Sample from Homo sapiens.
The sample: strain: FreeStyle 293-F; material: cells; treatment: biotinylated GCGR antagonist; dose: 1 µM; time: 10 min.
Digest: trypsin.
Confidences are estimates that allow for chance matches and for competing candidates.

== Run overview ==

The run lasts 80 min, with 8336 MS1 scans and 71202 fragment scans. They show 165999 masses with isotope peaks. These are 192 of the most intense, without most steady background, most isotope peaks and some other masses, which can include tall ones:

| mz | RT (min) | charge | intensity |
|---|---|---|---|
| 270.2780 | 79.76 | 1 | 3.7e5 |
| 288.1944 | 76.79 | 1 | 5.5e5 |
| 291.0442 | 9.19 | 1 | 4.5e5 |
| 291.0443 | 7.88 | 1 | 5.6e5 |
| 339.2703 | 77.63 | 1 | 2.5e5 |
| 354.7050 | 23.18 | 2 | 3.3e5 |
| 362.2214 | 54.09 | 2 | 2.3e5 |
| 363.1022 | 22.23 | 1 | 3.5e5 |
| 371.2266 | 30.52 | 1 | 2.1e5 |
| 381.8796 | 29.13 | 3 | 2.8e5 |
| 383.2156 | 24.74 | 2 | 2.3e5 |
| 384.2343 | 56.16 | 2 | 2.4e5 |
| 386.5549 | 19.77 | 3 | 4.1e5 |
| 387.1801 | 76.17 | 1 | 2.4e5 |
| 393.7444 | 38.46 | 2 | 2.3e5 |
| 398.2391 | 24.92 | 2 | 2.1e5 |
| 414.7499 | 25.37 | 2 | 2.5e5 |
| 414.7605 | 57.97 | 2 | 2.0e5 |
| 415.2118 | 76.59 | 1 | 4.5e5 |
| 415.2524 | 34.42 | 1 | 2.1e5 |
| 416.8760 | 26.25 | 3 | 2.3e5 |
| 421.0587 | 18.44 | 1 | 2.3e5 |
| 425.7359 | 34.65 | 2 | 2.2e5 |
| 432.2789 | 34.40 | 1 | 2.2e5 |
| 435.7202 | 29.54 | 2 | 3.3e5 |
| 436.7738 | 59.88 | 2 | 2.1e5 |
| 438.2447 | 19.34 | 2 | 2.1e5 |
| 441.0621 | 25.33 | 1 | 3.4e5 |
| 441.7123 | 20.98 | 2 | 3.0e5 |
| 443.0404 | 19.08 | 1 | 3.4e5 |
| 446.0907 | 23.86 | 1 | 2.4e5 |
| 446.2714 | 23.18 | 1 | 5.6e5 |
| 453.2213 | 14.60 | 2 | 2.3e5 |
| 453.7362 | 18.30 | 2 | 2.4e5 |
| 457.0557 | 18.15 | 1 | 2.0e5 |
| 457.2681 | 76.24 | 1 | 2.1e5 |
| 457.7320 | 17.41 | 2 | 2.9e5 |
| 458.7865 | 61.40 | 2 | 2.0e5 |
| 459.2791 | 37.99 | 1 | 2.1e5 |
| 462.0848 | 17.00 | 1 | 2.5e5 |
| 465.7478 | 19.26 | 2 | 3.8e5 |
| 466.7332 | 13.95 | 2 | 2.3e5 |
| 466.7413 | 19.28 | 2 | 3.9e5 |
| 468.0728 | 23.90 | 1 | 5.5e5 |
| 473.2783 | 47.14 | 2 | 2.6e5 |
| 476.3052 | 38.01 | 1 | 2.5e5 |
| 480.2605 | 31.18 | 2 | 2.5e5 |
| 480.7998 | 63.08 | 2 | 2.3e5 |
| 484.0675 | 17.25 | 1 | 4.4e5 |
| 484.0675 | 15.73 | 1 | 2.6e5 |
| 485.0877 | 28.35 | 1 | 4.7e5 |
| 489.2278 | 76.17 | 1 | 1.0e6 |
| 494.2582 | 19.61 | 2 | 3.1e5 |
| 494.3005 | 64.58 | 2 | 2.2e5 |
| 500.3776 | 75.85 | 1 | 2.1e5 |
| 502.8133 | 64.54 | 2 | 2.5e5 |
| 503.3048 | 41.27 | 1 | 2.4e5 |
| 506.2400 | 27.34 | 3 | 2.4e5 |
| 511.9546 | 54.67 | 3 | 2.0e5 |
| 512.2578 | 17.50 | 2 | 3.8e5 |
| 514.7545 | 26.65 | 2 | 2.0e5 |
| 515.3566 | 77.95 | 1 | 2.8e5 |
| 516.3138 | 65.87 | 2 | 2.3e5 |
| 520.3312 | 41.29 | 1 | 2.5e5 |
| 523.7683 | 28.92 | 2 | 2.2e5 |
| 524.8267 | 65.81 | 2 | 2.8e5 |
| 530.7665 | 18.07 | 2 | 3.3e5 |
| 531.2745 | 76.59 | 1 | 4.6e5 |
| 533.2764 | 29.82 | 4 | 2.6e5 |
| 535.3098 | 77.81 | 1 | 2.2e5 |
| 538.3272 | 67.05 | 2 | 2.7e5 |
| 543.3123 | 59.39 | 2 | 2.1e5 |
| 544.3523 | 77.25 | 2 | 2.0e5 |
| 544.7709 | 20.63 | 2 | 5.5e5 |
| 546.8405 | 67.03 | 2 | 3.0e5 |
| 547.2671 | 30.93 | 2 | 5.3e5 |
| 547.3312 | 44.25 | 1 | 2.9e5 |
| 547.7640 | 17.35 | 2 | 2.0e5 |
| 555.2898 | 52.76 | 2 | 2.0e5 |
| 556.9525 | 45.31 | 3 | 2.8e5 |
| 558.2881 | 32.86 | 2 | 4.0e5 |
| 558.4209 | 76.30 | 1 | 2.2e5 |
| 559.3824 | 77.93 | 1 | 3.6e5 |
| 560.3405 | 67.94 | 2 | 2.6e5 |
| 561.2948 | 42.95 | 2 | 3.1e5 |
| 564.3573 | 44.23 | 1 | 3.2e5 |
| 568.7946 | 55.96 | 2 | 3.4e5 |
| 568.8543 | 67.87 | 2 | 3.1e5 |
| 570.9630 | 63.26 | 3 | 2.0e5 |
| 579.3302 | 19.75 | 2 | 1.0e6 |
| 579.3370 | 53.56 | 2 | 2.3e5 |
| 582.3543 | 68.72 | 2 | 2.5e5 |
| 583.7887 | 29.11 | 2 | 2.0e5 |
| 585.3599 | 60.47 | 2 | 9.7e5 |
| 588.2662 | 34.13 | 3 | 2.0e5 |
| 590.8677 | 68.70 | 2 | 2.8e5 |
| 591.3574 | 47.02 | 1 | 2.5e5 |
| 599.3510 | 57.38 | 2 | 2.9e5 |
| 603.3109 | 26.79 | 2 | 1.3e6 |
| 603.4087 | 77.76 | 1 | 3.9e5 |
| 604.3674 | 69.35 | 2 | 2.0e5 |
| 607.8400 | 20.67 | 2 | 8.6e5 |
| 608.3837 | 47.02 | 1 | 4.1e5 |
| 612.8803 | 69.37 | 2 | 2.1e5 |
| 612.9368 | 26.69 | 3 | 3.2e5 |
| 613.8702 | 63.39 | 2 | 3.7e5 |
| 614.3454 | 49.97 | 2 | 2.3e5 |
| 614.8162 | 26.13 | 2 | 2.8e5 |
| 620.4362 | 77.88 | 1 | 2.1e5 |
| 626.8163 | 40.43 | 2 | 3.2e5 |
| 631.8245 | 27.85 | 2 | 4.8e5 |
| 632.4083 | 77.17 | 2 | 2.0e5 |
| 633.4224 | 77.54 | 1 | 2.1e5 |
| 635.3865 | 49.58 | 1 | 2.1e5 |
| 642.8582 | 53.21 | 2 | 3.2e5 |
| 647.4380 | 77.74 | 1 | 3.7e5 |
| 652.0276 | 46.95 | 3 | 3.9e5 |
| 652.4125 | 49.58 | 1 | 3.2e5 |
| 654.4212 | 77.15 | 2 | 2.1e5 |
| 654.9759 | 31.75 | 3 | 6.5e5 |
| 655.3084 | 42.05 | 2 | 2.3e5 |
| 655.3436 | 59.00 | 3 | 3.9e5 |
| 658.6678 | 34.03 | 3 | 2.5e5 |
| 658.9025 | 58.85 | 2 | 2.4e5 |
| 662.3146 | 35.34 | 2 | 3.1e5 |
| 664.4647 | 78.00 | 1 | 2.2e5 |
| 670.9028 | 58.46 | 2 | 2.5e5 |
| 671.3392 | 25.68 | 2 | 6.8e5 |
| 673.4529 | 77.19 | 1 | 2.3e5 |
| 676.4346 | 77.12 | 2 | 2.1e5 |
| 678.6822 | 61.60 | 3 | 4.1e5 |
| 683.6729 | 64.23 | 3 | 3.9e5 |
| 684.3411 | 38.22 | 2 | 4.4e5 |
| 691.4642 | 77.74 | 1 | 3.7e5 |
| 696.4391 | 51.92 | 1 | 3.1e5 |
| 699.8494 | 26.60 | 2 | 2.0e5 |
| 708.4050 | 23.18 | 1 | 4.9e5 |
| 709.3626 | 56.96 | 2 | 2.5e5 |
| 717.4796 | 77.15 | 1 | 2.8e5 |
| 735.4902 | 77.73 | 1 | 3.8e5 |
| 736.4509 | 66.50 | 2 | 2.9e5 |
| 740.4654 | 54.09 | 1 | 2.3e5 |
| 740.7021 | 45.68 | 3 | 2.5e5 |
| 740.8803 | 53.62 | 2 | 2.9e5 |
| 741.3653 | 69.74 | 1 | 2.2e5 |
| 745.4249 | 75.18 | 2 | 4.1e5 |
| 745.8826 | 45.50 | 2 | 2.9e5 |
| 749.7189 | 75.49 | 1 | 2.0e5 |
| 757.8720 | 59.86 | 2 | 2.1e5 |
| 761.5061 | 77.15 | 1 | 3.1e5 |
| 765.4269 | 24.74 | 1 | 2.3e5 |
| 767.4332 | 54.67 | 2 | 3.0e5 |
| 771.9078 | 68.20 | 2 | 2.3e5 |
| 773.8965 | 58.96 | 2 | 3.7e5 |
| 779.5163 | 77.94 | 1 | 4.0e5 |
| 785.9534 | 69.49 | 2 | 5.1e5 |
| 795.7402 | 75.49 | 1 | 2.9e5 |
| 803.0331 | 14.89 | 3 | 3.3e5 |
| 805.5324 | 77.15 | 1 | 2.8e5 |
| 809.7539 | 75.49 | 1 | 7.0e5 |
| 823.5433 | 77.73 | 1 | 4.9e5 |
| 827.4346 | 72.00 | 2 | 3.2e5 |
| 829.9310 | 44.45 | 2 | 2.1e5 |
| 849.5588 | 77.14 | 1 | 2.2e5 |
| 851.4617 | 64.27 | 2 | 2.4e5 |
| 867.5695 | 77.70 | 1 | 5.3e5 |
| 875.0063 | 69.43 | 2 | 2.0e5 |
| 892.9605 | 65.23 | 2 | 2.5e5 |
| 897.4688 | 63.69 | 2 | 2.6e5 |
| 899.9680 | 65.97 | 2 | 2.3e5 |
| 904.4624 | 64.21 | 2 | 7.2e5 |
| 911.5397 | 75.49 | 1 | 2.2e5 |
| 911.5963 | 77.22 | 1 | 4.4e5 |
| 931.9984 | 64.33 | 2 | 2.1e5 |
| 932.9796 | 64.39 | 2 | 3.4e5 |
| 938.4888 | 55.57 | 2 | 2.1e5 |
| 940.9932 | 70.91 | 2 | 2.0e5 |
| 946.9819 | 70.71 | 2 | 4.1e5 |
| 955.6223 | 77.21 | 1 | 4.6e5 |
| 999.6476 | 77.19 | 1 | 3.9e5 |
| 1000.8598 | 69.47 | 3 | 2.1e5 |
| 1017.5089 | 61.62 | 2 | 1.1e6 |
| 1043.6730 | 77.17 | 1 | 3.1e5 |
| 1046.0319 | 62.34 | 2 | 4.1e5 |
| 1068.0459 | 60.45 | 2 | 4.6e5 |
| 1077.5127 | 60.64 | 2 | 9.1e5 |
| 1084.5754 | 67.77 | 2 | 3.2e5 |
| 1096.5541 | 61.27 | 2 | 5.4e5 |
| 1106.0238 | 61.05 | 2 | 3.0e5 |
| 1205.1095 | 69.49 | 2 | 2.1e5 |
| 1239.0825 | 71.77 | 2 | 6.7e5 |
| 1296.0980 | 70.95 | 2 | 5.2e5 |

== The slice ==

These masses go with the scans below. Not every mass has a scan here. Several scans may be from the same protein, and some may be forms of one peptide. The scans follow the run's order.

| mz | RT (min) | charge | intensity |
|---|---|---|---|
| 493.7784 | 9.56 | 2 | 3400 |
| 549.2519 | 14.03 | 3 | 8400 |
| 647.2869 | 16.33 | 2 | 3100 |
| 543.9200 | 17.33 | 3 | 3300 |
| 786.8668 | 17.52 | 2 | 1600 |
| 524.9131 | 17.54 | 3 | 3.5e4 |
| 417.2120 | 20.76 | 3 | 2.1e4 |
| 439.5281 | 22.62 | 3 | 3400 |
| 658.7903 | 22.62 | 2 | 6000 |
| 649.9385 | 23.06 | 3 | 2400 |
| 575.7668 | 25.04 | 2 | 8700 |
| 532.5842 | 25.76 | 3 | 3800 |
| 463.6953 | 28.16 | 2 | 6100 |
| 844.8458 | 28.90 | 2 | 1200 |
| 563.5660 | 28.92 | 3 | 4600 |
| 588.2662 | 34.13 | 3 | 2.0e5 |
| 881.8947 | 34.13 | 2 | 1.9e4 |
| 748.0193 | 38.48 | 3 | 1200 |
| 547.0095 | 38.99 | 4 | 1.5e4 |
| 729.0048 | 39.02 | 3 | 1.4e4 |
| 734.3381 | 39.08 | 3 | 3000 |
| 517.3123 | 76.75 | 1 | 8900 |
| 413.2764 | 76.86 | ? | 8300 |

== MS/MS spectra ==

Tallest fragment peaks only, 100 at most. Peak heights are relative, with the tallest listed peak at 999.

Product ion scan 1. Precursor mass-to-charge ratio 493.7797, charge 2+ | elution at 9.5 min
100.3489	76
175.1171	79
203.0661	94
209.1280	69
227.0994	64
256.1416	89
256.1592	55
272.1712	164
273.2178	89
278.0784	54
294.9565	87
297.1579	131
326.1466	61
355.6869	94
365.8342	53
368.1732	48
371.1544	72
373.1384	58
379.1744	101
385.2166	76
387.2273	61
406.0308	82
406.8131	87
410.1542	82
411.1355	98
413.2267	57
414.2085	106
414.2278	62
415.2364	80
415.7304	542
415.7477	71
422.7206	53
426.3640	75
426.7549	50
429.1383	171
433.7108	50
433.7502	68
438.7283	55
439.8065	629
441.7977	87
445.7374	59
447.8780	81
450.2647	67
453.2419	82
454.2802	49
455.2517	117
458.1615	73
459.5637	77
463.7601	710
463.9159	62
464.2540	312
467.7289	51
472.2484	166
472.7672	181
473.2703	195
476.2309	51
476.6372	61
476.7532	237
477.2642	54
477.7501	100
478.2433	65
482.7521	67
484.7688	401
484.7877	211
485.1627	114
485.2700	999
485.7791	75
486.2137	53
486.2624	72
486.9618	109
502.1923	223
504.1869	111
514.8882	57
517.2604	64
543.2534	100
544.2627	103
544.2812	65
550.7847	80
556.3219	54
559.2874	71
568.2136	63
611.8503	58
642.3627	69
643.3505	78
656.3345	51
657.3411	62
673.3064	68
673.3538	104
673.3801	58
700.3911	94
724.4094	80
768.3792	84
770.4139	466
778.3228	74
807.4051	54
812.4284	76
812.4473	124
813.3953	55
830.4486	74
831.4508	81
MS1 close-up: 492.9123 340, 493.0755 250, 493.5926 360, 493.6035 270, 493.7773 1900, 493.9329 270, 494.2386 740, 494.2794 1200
First choice: RQEELRR (0.80)
Protein: Splicing factor, proline- and glutamine-rich (SFPQ, P23246) (or a close relative), if the peptide is right
Ion assignments:
ion	m/z
y1	175.1171
b3	414.2085
y6 2+	415.7304
precursor-H2O 2+	484.7688
precursor-NH3 2+	485.2700
b4	543.2534
y4-NH3	556.3219
b5	656.3345
b6	812.4284
y6	830.4486

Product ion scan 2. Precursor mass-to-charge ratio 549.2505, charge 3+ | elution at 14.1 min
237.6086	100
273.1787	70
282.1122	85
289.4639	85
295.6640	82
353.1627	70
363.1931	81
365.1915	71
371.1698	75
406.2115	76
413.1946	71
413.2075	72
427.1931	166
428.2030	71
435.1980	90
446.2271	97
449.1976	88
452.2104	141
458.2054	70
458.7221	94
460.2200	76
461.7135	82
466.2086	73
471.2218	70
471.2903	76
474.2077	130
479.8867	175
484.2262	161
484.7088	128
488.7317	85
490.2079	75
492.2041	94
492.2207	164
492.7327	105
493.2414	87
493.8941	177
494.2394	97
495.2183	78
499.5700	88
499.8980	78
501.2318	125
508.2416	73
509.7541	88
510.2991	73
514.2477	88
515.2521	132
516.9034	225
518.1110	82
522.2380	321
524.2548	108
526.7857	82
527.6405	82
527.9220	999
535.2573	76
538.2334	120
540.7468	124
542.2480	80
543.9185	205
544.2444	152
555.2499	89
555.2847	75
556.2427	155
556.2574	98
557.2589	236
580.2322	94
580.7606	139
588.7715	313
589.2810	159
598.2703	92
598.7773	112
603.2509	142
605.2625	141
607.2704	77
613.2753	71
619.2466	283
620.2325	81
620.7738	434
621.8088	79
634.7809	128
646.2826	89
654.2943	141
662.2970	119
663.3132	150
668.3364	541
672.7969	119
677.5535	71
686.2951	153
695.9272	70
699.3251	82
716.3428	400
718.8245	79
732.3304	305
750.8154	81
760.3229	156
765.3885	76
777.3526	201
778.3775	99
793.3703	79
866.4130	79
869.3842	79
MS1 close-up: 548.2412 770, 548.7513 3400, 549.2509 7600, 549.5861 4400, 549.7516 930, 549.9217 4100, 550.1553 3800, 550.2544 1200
First choice: [Carbamidomethyl]-RM[Oxidation]EELHNQEMQK (0.50); RM[Oxidation]E[Carbamidomethyl]ELHNQEMQK (0.15)
Protein: Splicing factor, proline- and glutamine-rich (SFPQ, P23246), if the peptide is right
Ion assignments under the best match:
ion	m/z
int. LHN	365.1915
y3	406.2115
b6 2+	435.1980
y7-NH3 2+	449.1976
b3	490.2079
b7 2+	492.2207
y8 2+	514.2477
precursor-CH4SO 3+	527.9220
y4	535.2573
b4-CH4SO	555.2499
b8 2+	556.2574
b4	619.2466
b9 2+	620.7738
y10-NH3 2+	634.7809
y5-NH3	646.2826
y5	663.3132
b5-CH4SO	668.3364
b10 2+	686.2951
b5	732.3304
y6-NH3	760.3229
y6	777.3526
b6	869.3842

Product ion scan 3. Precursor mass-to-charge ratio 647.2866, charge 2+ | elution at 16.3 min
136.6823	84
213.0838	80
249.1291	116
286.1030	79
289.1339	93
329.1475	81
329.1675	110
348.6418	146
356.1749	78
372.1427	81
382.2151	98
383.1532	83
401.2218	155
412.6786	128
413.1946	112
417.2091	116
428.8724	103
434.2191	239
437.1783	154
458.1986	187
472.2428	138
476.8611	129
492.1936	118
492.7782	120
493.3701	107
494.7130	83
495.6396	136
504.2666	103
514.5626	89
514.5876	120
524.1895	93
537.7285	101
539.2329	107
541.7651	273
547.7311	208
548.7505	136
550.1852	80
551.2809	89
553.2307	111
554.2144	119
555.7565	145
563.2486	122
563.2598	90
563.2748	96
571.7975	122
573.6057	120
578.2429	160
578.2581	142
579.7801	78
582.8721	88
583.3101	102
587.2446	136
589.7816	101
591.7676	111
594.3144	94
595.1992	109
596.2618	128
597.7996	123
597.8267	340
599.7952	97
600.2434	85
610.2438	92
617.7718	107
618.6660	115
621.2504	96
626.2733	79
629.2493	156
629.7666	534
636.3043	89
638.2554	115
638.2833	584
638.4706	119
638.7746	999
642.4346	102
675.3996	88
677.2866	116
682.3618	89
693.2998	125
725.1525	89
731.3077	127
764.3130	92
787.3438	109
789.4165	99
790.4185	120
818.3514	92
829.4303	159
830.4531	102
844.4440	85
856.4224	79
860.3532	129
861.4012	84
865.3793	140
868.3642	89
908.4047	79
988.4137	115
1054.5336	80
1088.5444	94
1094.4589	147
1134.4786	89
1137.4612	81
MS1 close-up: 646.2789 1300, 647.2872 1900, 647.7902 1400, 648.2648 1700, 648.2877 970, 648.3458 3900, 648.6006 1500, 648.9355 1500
First choice: no peptide assigned

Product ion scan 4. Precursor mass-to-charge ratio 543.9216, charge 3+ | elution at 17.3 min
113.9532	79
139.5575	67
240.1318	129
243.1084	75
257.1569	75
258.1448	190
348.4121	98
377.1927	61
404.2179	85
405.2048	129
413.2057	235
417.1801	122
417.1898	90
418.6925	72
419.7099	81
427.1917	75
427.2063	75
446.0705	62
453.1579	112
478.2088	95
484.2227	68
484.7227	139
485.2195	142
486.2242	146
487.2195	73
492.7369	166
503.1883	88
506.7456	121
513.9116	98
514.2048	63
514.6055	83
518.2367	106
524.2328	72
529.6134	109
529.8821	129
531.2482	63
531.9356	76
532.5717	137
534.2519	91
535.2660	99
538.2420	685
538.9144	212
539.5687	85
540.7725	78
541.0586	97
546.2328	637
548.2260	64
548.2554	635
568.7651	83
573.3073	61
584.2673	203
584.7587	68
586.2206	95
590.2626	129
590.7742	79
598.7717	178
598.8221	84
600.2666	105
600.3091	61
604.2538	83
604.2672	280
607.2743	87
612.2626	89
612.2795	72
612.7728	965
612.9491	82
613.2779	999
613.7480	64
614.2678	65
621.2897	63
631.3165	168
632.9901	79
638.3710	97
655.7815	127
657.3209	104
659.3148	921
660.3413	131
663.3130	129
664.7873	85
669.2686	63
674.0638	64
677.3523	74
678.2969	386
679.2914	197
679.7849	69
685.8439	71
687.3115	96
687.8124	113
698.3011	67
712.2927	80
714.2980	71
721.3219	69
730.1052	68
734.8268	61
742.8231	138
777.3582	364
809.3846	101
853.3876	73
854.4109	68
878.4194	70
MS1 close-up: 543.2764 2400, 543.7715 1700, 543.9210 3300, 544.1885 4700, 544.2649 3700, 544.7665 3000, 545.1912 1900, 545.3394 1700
First choice: RMEELH[Carbamidomethyl]NQEMQK (0.90)
Protein: Splicing factor, proline- and glutamine-rich (SFPQ, P23246)
Ion assignments:
ion	m/z
int. NQ	243.1084
y2-NH3	258.1448
b3	417.1898
b6-NH3 2+	418.6925
b6 2+	427.2063
b7 2+	484.2227
y7 2+	486.2242
int. NQEM	503.1883
y4-NH3	518.2367
y8-NH3 2+	534.2519
precursor-NH3 3+	538.2420
b4	546.2328
b8 2+	548.2554
y9-NH3 2+	598.7717
b9-NH3 2+	604.2672
y9 2+	607.2743
b9 2+	612.7728
b9 2+ iso1	613.2779
b5	659.3148
y5	663.3130
b10 2+	678.2969
y6	777.3582
b6	853.3876

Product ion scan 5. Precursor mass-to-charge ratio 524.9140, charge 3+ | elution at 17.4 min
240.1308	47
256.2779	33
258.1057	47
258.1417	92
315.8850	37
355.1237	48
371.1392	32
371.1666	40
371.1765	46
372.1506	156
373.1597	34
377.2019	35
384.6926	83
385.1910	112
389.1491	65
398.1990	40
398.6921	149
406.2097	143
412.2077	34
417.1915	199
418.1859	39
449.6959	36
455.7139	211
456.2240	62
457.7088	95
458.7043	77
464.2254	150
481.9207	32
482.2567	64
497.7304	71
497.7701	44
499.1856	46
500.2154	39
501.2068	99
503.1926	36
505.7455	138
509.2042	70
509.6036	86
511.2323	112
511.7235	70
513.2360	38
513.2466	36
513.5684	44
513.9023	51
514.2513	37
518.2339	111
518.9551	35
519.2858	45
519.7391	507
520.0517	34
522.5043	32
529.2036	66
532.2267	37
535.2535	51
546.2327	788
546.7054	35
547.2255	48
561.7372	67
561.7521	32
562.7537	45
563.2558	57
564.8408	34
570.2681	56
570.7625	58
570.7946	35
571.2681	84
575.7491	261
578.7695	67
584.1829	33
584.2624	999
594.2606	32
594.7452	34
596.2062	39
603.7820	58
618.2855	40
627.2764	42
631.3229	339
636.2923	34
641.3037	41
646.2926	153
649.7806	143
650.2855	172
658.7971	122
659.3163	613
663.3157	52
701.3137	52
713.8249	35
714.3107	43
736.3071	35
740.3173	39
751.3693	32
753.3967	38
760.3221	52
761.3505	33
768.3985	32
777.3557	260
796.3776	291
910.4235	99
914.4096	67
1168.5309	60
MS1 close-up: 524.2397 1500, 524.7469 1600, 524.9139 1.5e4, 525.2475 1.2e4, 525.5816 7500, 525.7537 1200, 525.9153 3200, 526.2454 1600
Against scan 4, the neutral mass is about 57.02 Da lighter. Shared peaks include that scan's b3, b4, b5, y5 and y6. Shifted by that mass, divided by the ion's charge: that scan's b6 to 796.3776, b6 2+ to 398.6921, b7 2+ to 455.7139, b8 2+ to 519.7391, b9 2+ to 584.2624.
First choice: RMEELHNQEMQK (0.99)
Protein: Splicing factor, proline- and glutamine-rich (SFPQ, P23246)
Ion assignments:
ion	m/z
int. QE	258.1057
y2-NH3	258.1417
int. QEM-H2O	371.1392
int. NQE	372.1506
int. QEM	389.1491
b6 2+	398.6921
y3	406.2097
b3	417.1915
b7 2+	455.7139
y7 2+	457.7088
int. NQEM	503.1926
y8-NH3 2+	505.7455
b8-NH3 2+	511.2323
y8 2+	514.2513
y4-NH3	518.2339
b8 2+	519.7391
b4-NH3	529.2036
y4	535.2535
b4	546.2327
y9-NH3 2+	570.2681
b9-NH3 2+	575.7491
y9 2+	578.7695
b9 2+	584.2624
a5	631.3229
b5-H2O	641.3037
y5-NH3	646.2926
b10 2+	649.7806
b10 2+ iso1	650.2855
b5	659.3163
y5	663.3157
b11 2+	713.8249
y6-NH3	760.3221
y6	777.3557
b6	796.3776
b7	910.4235
y7	914.4096

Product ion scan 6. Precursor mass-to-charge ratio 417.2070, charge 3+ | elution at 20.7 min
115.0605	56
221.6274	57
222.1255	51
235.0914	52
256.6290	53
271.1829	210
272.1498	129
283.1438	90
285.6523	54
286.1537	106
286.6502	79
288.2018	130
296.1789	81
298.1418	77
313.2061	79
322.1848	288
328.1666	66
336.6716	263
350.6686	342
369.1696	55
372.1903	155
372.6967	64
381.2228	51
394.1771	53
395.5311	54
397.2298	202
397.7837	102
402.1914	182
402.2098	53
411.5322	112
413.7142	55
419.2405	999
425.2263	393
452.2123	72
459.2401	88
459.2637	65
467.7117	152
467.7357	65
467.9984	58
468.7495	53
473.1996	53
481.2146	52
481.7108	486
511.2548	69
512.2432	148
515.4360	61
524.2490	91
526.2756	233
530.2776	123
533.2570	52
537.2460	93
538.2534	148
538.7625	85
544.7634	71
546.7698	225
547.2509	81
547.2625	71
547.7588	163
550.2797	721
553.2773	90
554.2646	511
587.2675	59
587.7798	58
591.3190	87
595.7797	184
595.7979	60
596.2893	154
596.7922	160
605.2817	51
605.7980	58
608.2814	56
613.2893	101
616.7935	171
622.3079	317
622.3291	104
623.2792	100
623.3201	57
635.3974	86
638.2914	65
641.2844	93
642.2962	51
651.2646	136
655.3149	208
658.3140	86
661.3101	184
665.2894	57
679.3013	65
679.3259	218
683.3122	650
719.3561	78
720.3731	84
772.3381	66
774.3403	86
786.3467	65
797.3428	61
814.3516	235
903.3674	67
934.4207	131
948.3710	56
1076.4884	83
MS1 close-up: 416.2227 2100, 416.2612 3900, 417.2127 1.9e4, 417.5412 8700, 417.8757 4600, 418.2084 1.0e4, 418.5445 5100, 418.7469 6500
First choice: RREEEMMIR (0.99)
Protein: Splicing factor, proline- and glutamine-rich (SFPQ, P23246)
Ion assignments:
ion	m/z
b3 2+	221.6274
b4 2+	286.1537
y2	288.2018
b2-NH3	296.1789
b2	313.2061
b5 2+	350.6686
y3-NH3	402.2098
precursor-NH3 3+	411.5322
y3	419.2405
b3-NH3	425.2263
b7-NH3 2+	473.1996
b7 2+	481.7108
y4-NH3	533.2570
b8 2+	538.2534
y8 2+	547.2625
y4	550.2797
b4-H2O	553.2773
b4-NH3	554.2646
y5-H2O	661.3101
y5	679.3259
b5-NH3	683.3122
b6-NH3	814.3516
y8-NH3	1076.4884

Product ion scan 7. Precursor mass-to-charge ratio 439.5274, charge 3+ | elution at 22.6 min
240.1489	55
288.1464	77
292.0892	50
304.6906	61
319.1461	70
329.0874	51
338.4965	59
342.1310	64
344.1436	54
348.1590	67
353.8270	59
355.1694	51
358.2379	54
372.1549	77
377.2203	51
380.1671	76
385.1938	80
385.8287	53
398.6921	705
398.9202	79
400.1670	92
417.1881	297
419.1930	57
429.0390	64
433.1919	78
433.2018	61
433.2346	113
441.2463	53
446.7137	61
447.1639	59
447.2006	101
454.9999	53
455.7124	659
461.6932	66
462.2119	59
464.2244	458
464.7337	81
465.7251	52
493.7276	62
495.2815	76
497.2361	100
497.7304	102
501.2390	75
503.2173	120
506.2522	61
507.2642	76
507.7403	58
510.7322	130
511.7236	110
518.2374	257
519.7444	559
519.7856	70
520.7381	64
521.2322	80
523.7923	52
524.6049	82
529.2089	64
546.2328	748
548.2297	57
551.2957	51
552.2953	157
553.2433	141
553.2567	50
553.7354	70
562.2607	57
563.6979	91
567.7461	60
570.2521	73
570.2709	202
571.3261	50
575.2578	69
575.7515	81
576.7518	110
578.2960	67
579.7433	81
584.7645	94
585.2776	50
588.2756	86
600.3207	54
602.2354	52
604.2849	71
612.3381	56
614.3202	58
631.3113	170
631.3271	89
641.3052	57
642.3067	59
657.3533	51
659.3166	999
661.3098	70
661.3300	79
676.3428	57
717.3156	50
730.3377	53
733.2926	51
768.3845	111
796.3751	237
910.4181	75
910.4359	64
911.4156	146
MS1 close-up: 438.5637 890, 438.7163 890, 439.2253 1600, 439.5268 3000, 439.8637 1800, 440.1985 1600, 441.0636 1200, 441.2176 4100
Against scan 5, the neutral mass is about 256.16 Da lighter. Shared peaks include scan 5's b3, b4, b5, b6, b6 2+, b7, b7 2+ and b8 2+.
First choice: RMEELHNQEM (0.98)
Protein: Splicing factor, proline- and glutamine-rich (SFPQ, P23246)
Ion assignments:
ion	m/z
b2	288.1464
int. HNQ	380.1671
b6 2+	398.6921
b3-NH3	400.1670
b3	417.1881
b7-NH3 2+	447.2006
b7 2+	455.7124
int. MEEL	503.2173
b8-H2O 2+	510.7322
a4	518.2374
b8 2+	519.7444
b4-NH3	529.2089
b4	546.2328
b9-H2O 2+	575.2578
b9-NH3 2+	575.7515
b5-H2O	641.3052
b5	659.3166
a6	768.3845
b6	796.3751
b7	910.4181

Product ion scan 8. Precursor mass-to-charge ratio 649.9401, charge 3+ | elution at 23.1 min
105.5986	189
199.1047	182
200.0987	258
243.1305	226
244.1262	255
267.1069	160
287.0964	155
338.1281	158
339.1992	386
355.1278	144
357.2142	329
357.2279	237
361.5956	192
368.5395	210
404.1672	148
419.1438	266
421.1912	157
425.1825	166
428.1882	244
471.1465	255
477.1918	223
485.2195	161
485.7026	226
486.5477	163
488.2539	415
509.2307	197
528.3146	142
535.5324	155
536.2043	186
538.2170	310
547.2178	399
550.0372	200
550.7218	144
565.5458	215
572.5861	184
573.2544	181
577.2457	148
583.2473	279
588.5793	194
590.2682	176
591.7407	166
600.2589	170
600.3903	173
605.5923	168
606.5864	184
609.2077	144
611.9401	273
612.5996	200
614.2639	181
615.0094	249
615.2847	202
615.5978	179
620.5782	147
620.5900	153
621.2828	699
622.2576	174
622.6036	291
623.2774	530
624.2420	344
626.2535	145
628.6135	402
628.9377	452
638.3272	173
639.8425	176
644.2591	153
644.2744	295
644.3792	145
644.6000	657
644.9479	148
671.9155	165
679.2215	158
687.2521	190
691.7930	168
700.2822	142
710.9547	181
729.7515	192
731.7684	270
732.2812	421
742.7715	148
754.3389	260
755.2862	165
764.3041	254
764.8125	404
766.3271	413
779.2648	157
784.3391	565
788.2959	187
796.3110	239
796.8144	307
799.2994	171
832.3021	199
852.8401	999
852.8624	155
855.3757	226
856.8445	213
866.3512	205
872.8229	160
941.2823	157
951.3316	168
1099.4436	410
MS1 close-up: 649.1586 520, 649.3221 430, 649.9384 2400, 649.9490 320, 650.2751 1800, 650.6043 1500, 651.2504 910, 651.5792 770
First choice: DKLESEM[Oxidation]EDAYHEHQA (0.99)
Protein: Splicing factor, proline- and glutamine-rich (SFPQ, P23246)
Ion assignments:
ion	m/z
b2	244.1262
b3-H2O	339.1992
b3	357.2142
int. HEH	404.1672
b7 2+	425.1825
y7 2+	428.1882
y8-NH3 2+	477.1918
y8 2+	485.7026
b9-H2O 2+	538.2170
b9 2+	547.2178
y5	621.2828
precursor-NH3 3+	644.2591
y12 2+	731.7684
y13-CH4SO 2+	764.3041
y13-CH4SO 2+ iso1	764.8125
y6-H2O	766.3271
y6	784.3391
y13 2+	796.3110
y13 2+ iso1	796.8144
y14 2+	852.8401
y7	855.3757
b14-H2O 2+	856.8445
y9	1099.4436

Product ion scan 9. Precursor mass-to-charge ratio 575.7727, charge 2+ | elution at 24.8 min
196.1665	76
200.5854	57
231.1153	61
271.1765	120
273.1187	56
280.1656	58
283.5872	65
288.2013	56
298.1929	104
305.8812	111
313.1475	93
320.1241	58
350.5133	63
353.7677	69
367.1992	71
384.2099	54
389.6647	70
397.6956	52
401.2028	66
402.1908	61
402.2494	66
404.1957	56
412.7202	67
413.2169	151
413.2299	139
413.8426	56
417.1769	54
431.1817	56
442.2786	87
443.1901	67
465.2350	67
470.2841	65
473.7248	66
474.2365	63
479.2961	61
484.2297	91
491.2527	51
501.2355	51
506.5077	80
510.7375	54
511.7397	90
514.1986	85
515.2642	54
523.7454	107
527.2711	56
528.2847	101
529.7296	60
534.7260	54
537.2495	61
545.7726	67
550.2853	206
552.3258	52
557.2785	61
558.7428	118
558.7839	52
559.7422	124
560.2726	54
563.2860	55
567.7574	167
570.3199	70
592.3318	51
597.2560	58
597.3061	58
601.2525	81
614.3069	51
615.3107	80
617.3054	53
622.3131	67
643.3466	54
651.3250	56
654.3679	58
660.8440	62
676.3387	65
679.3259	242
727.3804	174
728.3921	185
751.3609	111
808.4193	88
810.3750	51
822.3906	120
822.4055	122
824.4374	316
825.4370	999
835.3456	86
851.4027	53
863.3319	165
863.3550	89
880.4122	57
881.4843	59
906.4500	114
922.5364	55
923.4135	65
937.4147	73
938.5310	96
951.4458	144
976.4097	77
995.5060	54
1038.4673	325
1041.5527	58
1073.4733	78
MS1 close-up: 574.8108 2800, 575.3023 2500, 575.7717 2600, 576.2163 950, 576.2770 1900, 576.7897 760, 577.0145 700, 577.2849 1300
First choice: [Carbamidomethyl]-REEEMMIR (0.30)
Protein: Splicing factor, proline- and glutamine-rich (SFPQ, P23246), if the peptide is right
Ion assignments:
ion	m/z
y2-NH3	271.1765
y2	288.2013
y4	550.2853
b4	601.2525
y5	679.3259
b6	863.3319
y7	937.4147
b7	976.4097

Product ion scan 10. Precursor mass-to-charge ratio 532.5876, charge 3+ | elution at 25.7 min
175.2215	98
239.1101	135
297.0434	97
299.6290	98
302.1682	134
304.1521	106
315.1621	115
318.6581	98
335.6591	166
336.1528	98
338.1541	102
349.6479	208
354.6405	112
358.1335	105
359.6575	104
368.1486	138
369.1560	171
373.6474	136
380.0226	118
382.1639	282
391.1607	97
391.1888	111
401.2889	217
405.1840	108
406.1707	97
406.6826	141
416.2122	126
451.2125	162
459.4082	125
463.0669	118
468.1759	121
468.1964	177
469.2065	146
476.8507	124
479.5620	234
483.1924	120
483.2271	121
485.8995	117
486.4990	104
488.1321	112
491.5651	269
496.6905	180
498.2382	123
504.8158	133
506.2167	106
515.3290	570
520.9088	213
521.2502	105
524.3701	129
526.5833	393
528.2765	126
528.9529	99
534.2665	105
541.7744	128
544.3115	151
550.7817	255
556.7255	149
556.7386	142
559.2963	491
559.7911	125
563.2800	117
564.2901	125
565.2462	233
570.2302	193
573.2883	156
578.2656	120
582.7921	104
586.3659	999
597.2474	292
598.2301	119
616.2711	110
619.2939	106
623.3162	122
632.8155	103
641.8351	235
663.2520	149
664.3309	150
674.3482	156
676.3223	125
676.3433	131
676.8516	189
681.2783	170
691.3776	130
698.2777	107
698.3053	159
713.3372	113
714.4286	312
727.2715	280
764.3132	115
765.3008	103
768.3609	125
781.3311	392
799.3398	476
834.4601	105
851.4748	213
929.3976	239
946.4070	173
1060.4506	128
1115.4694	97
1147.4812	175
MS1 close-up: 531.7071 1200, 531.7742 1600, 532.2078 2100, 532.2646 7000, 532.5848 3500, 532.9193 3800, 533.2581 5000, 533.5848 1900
First choice: EDAYHEHQANLLR (0.99)
Protein: Splicing factor, proline- and glutamine-rich (SFPQ, P23246)
Ion assignments:
ion	m/z
y3	401.2889
b8-H2O 2+	496.6905
y4	515.3290
precursor-H2O 3+	526.5833
y9-NH3 2+	550.7817
y9 2+	559.2963
y5	586.3659
b10 2+	598.2301
y11 2+	676.3433
y6	714.4286
b6-H2O	727.2715
y7-NH3	834.4601
y7	851.4748

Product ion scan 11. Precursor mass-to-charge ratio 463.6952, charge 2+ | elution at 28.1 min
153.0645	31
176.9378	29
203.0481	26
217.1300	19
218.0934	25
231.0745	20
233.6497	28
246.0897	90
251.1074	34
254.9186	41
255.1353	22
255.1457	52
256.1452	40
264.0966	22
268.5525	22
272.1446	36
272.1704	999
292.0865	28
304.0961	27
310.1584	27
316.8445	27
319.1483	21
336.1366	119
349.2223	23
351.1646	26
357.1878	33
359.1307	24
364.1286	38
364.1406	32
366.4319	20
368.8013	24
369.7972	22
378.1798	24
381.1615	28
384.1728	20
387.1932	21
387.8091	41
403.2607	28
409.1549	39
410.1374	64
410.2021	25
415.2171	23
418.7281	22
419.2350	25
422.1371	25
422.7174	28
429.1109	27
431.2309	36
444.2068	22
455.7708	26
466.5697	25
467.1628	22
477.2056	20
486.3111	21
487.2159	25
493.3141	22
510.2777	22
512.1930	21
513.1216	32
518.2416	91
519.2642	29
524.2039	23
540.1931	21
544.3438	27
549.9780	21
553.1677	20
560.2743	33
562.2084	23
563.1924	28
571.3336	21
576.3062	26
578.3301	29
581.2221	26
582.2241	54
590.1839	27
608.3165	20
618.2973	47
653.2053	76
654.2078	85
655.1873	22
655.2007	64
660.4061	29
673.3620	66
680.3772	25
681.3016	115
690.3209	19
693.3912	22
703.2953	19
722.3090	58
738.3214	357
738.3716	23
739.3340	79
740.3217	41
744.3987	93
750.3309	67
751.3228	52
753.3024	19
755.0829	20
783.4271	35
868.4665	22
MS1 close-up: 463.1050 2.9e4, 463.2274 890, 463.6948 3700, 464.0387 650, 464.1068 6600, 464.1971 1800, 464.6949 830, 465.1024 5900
First choice: [Carbamidomethyl]-MGYMDPR (0.80); M[Carbamidomethyl]GYMDPR (0.10)
Protein: Splicing factor, proline- and glutamine-rich (SFPQ, P23246)
Ion assignments under the best match:
ion	m/z
a2	218.0934
b2	246.0897
y4-NH3 2+	251.1074
y2-NH3	255.1457
y2	272.1704
a3	381.1615
y3	387.1932
b3	409.1549
int. YMD	410.1374
y4	518.2416
b4	540.1931
y5	681.3016
y6	738.3214

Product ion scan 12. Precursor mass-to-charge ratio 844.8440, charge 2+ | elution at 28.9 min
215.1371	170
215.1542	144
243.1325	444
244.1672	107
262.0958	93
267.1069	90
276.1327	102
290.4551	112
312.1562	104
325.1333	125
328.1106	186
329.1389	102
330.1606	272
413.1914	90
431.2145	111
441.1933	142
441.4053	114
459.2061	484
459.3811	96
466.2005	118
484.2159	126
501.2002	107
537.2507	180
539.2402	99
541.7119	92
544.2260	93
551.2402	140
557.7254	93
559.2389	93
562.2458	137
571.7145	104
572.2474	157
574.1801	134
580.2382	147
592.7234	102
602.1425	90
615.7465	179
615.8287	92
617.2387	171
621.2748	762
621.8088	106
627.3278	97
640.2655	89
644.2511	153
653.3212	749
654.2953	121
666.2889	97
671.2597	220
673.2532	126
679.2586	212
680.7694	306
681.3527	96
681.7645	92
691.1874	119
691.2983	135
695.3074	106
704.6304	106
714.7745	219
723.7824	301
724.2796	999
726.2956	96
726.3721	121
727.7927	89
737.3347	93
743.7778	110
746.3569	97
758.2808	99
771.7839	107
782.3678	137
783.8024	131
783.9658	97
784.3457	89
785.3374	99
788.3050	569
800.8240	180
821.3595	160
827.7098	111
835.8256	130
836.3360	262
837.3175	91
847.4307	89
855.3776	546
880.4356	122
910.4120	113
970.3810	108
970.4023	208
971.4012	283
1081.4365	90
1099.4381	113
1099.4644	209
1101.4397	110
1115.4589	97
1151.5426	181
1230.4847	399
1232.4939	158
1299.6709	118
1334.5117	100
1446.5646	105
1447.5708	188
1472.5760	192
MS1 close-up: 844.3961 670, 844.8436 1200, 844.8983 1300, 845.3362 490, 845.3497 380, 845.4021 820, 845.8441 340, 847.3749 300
Relative to scan 8, this peptide measures about 259.13 Da lighter. Recurring here: that scan's y5, y6, y7 and y9.
First choice: LESEMEDAYHEHQA (0.99)
Protein: Splicing factor, proline- and glutamine-rich (SFPQ, P23246)
Ion assignments:
ion	m/z
a2	215.1371
b2	243.1325
b3-H2O	312.1562
b3	330.1606
a4	431.2145
b4-H2O	441.1933
b4	459.2061
y4-H2O	466.2005
y4	484.2159
y9-NH3 2+	541.7119
b5-H2O	572.2474
y10 2+	615.7465
y5	621.2748
y11-H2O 2+	671.2597
y12-H2O 2+	714.7745
y12 2+	723.7824
y6	784.3457
y13 2+	788.3050
precursor-H2O 2+	835.8256
precursor-NH3 2+	836.3360
y7	855.3776
y8	970.4023
y9-H2O	1081.4365
y9	1099.4381
y10	1230.4847
b11	1334.5117
y12	1446.5646

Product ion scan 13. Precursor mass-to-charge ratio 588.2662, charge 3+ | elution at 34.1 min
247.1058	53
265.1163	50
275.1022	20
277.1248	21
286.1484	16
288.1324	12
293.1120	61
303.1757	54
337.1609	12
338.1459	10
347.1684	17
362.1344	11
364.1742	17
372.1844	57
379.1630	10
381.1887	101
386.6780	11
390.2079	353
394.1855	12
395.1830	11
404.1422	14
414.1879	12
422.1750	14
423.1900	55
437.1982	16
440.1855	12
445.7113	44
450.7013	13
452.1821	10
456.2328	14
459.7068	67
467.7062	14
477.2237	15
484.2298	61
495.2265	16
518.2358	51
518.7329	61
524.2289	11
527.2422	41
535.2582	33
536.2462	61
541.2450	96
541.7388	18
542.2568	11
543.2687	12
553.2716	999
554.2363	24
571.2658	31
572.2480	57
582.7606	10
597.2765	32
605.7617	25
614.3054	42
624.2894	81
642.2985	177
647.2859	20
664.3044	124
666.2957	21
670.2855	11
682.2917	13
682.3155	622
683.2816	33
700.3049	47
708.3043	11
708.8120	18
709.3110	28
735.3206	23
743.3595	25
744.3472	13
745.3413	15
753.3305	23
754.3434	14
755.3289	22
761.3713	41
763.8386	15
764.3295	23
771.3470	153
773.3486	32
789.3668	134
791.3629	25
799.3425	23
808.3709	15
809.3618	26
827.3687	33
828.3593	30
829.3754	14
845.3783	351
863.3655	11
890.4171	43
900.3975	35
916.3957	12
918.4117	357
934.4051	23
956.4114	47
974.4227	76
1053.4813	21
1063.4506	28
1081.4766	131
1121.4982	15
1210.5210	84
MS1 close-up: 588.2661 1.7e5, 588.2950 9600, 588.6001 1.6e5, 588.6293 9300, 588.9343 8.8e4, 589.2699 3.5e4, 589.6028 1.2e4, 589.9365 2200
First choice: FAQHGTFEYEYSQR (0.99)
Protein: Splicing factor, proline- and glutamine-rich (SFPQ, P23246)
Ion assignments:
ion	m/z
int. EY-CO	265.1163
int. EY-H2O	275.1022
y2-NH3	286.1484
int. EY	293.1120
y2	303.1757
int. AQH	337.1609
b3	347.1684
int. YSQ	379.1630
b7-NH3 2+	386.6780
y3	390.2079
int. AQHG	394.1855
b7 2+	395.1830
y6-H2O 2+	414.1879
y6 2+	423.1900
b8-H2O 2+	450.7013
a4	456.2328
b8 2+	459.7068
b4	484.2298
b5-NH3	524.2289
y4-H2O	535.2582
y4-NH3	536.2462
b5	541.2450
y4	553.2716
b10 2+	605.7617
a6	614.3054
b6-H2O	624.2894
b6	642.2985
y5-H2O	664.3044
y5	682.3155
y11-NH3 2+	700.3049
y11 2+	708.8120
y11 2+ iso1	709.3110
a7	761.3713
y12-H2O 2+	763.8386
y12-NH3 2+	764.3295
b7-H2O	771.3470
b7	789.3668
y13-H2O 2+	799.3425
y13 2+	808.3709
y6-H2O	827.3687
y6-NH3	828.3593
y6	845.3783
a8	890.4171
b8-H2O	900.3975
b8	918.4117
y7-H2O	956.4114
y7	974.4227
a9	1053.4813
b9-H2O	1063.4506
b9	1081.4766
y8	1121.4982
b10	1210.5210

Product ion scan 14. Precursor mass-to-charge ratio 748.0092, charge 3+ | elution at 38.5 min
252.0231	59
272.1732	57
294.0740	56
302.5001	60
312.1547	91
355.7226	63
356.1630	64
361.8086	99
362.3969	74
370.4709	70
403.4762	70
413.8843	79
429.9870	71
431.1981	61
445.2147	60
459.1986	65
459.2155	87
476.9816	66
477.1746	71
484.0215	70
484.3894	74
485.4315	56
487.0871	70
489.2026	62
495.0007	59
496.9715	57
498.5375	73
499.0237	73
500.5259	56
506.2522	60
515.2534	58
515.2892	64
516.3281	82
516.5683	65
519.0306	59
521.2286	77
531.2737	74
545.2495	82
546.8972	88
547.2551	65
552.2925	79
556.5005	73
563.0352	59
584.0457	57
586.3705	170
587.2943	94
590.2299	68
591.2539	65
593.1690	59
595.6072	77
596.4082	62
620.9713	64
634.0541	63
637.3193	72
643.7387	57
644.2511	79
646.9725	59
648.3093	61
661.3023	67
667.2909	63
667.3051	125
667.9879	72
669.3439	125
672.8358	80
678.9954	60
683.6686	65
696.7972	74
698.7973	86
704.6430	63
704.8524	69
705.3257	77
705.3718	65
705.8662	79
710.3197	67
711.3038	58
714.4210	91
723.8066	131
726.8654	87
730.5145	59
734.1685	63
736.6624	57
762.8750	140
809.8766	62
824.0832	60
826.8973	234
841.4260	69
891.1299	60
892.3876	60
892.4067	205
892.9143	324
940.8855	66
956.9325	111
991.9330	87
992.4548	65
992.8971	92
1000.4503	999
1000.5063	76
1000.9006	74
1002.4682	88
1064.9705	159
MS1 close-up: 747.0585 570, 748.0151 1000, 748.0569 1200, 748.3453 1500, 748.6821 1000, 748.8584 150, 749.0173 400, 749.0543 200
First choice: LESEMEDAYH[Carbamidomethyl]EHQANLLR (0.35); LESEMEDAYHEH[Carbamidomethyl]QANLLR (0.35); LESEMEDAYHE[Carbamidomethyl]HQANLLR (0.05)
Protein: Splicing factor, proline- and glutamine-rich (SFPQ, P23246), if the peptide is right
Ion assignments under the best match:
ion	m/z
b3-H2O	312.1547
b4	459.2155
y5	586.3705
y16 3+	667.3051
y10 2+	669.3439
y11 2+	704.8524
y17 3+	710.3197
y6	714.4210
y13 2+	826.8973
y14 2+	892.4067
y14 2+ iso1	892.9143
y15 2+	956.9325
y16-NH3 2+	991.9330
y16 2+	1000.4503
y17 2+	1064.9705

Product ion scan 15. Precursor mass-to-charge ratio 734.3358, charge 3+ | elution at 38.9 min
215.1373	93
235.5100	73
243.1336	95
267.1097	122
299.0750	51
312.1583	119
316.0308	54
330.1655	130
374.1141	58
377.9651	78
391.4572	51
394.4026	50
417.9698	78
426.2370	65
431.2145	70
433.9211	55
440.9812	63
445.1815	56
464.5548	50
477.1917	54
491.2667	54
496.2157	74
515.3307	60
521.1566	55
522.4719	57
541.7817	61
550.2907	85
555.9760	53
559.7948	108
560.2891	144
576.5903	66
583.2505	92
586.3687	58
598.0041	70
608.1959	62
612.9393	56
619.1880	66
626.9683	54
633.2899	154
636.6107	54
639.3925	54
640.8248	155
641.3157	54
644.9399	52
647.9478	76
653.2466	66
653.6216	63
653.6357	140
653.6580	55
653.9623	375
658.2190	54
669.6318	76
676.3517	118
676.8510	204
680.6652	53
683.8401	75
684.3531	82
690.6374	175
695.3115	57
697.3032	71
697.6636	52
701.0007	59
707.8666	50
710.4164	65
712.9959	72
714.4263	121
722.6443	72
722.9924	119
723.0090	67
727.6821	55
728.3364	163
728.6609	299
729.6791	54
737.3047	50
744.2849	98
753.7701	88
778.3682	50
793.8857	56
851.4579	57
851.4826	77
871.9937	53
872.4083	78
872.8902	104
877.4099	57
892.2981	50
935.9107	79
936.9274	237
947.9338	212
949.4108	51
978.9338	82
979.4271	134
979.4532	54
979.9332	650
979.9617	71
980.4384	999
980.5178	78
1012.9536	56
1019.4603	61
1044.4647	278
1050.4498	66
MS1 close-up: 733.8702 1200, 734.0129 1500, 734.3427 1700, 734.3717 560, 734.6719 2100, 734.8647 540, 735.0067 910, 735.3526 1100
Against scan 12, the neutral mass is about 512.31 Da heavier. Recurring here: that scan's b2 and b3. Shifted by that mass, divided by the ion's charge: scan 12's y12 2+ to 979.9332 (y16 2+ here), y13 2+ to 1044.4647 (y17 2+ here).
First choice: LESEM[Oxidation]EDAYHEHQANLLR (0.99)
Protein: Splicing factor, proline- and glutamine-rich (SFPQ, P23246)
Ion assignments:
ion	m/z
a2	215.1373
b2	243.1336
b3-H2O	312.1583
b3	330.1655
y4	515.3307
int. EM[Oxidation]ED	521.1566
y9-H2O 2+	550.2907
y5	586.3687
y10 2+	640.8248
y16 3+	653.6216
y11 2+	676.3517
y6	714.4263
precursor-H2O 3+	728.3364
precursor-NH3 3+	728.6609
b12 2+	744.2849
y7	851.4826
y16-CH4SO 2+	947.9338
y16 2+	979.9332
y16 2+ iso1	980.4384
y8	980.5178
y17 2+	1044.4647

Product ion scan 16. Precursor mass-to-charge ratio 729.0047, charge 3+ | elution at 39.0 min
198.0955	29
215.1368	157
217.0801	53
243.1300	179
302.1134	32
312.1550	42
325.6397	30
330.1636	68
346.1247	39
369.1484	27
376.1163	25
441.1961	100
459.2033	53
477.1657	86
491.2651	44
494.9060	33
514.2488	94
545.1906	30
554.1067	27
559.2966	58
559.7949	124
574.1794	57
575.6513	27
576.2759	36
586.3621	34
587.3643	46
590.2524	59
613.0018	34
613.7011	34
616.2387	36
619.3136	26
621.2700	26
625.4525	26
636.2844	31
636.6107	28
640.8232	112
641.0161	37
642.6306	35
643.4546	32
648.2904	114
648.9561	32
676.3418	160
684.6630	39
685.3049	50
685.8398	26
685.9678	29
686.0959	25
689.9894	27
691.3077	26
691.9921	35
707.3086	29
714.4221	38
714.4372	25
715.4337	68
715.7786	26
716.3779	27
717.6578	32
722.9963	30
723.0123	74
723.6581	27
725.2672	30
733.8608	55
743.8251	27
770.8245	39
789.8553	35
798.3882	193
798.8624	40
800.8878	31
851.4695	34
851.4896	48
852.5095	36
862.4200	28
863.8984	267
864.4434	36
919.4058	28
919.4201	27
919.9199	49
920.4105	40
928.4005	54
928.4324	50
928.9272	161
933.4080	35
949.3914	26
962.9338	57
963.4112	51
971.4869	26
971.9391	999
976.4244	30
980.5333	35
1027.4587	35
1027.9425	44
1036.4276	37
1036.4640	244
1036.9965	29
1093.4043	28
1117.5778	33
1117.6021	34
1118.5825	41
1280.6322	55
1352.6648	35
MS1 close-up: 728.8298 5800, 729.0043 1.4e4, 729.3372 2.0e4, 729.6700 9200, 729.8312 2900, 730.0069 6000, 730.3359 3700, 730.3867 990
Compared with scan 15, this peptide measures about 15.99 Da lighter. Shared peaks include scan 15's b2, b3, y5, y6, y7, y8, y10 2+ and y11 2+. Shifted by that mass, divided by the ion's charge: scan 15's y16 2+ to 971.9391, y16 3+ to 648.2904, y17 2+ to 1036.4640.
First choice: LESEMEDAYHEHQANLLR (0.99)
Protein: Splicing factor, proline- and glutamine-rich (SFPQ, P23246)
Ion assignments:
ion	m/z
a2	215.1368
int. ES	217.0801
b2	243.1300
b3-H2O	312.1550
b3	330.1636
int. ESE	346.1247
int. MED	376.1163
b4-H2O	441.1961
b4	459.2033
int. ESEM	477.1657
y9 2+	559.2966
y5	586.3621
b5	590.2524
y10 2+	640.8232
y16 3+	648.2904
y11 2+	676.3418
y17 3+	691.3077
y6	714.4221
precursor-H2O 3+	722.9963
y12 2+	733.8608
y13-NH3 2+	789.8553
y13 2+	798.3882
y7	851.4896
y14 2+	863.8984
y15-H2O 2+	919.4201
y15-NH3 2+	919.9199
y15 2+	928.4324
b16 2+	949.3914
y16-H2O 2+	962.9338
y16-NH3 2+	963.4112
y16 2+	971.9391
y8	980.5333
y17-H2O 2+	1027.4587
y17-NH3 2+	1027.9425
y17 2+	1036.4640
y9	1117.5778
y9 iso1	1118.5825
y10	1280.6322

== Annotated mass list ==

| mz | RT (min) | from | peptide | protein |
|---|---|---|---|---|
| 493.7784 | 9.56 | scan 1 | RQEELRR (uncertain) | SFPQ (or a close relative), if the peptide is right |
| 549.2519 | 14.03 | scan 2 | [Carbamidomethyl]-RM[Oxidation]EELHNQEMQK (only a guess) | SFPQ, if the peptide is right |
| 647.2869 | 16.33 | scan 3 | unknown | - |
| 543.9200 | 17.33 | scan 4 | RMEELH[Carbamidomethyl]NQEMQK | SFPQ |
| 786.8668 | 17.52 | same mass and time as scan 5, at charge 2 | RMEELHNQEMQK | SFPQ |
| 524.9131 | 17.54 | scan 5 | RMEELHNQEMQK | SFPQ |
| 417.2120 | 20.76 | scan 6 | RREEEMMIR | SFPQ |
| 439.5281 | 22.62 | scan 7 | RMEELHNQEM | SFPQ |
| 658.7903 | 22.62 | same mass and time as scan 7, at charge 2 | RMEELHNQEM | SFPQ |
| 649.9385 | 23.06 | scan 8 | DKLESEM[Oxidation]EDAYHEHQA | SFPQ |
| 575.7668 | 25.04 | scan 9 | [Carbamidomethyl]-REEEMMIR (only a guess) | SFPQ, if the peptide is right |
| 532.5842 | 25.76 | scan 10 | EDAYHEHQANLLR | SFPQ |
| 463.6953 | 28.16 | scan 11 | [Carbamidomethyl]-MGYMDPR (site uncertain) | SFPQ |
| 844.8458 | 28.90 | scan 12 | LESEMEDAYHEHQA | SFPQ |
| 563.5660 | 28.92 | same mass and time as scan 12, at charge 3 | LESEMEDAYHEHQA | SFPQ |
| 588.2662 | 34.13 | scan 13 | FAQHGTFEYEYSQR | SFPQ |
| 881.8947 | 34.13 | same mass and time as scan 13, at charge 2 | FAQHGTFEYEYSQR | SFPQ |
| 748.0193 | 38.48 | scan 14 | LESEMEDAYH[Carbamidomethyl]EHQANLLR (only a guess) | SFPQ, if the peptide is right |
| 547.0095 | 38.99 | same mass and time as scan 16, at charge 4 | LESEMEDAYHEHQANLLR | SFPQ |
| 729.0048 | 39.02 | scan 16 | LESEMEDAYHEHQANLLR | SFPQ |
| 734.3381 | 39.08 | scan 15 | LESEM[Oxidation]EDAYHEHQANLLR | SFPQ |
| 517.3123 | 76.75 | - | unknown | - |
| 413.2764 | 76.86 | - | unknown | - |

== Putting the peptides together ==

- Scans 4, 5, 6, 7, 8, 10, 11, 12, 13, 15 and 16: 9 peptides of Splicing factor, proline- and glutamine-rich (SFPQ, P23246). These scans cover residues 480-493, 517-536, 548-559, 573-581 and 600-606 of its 707 residues. Scans 1, 2, 9 and 14 may belong here too.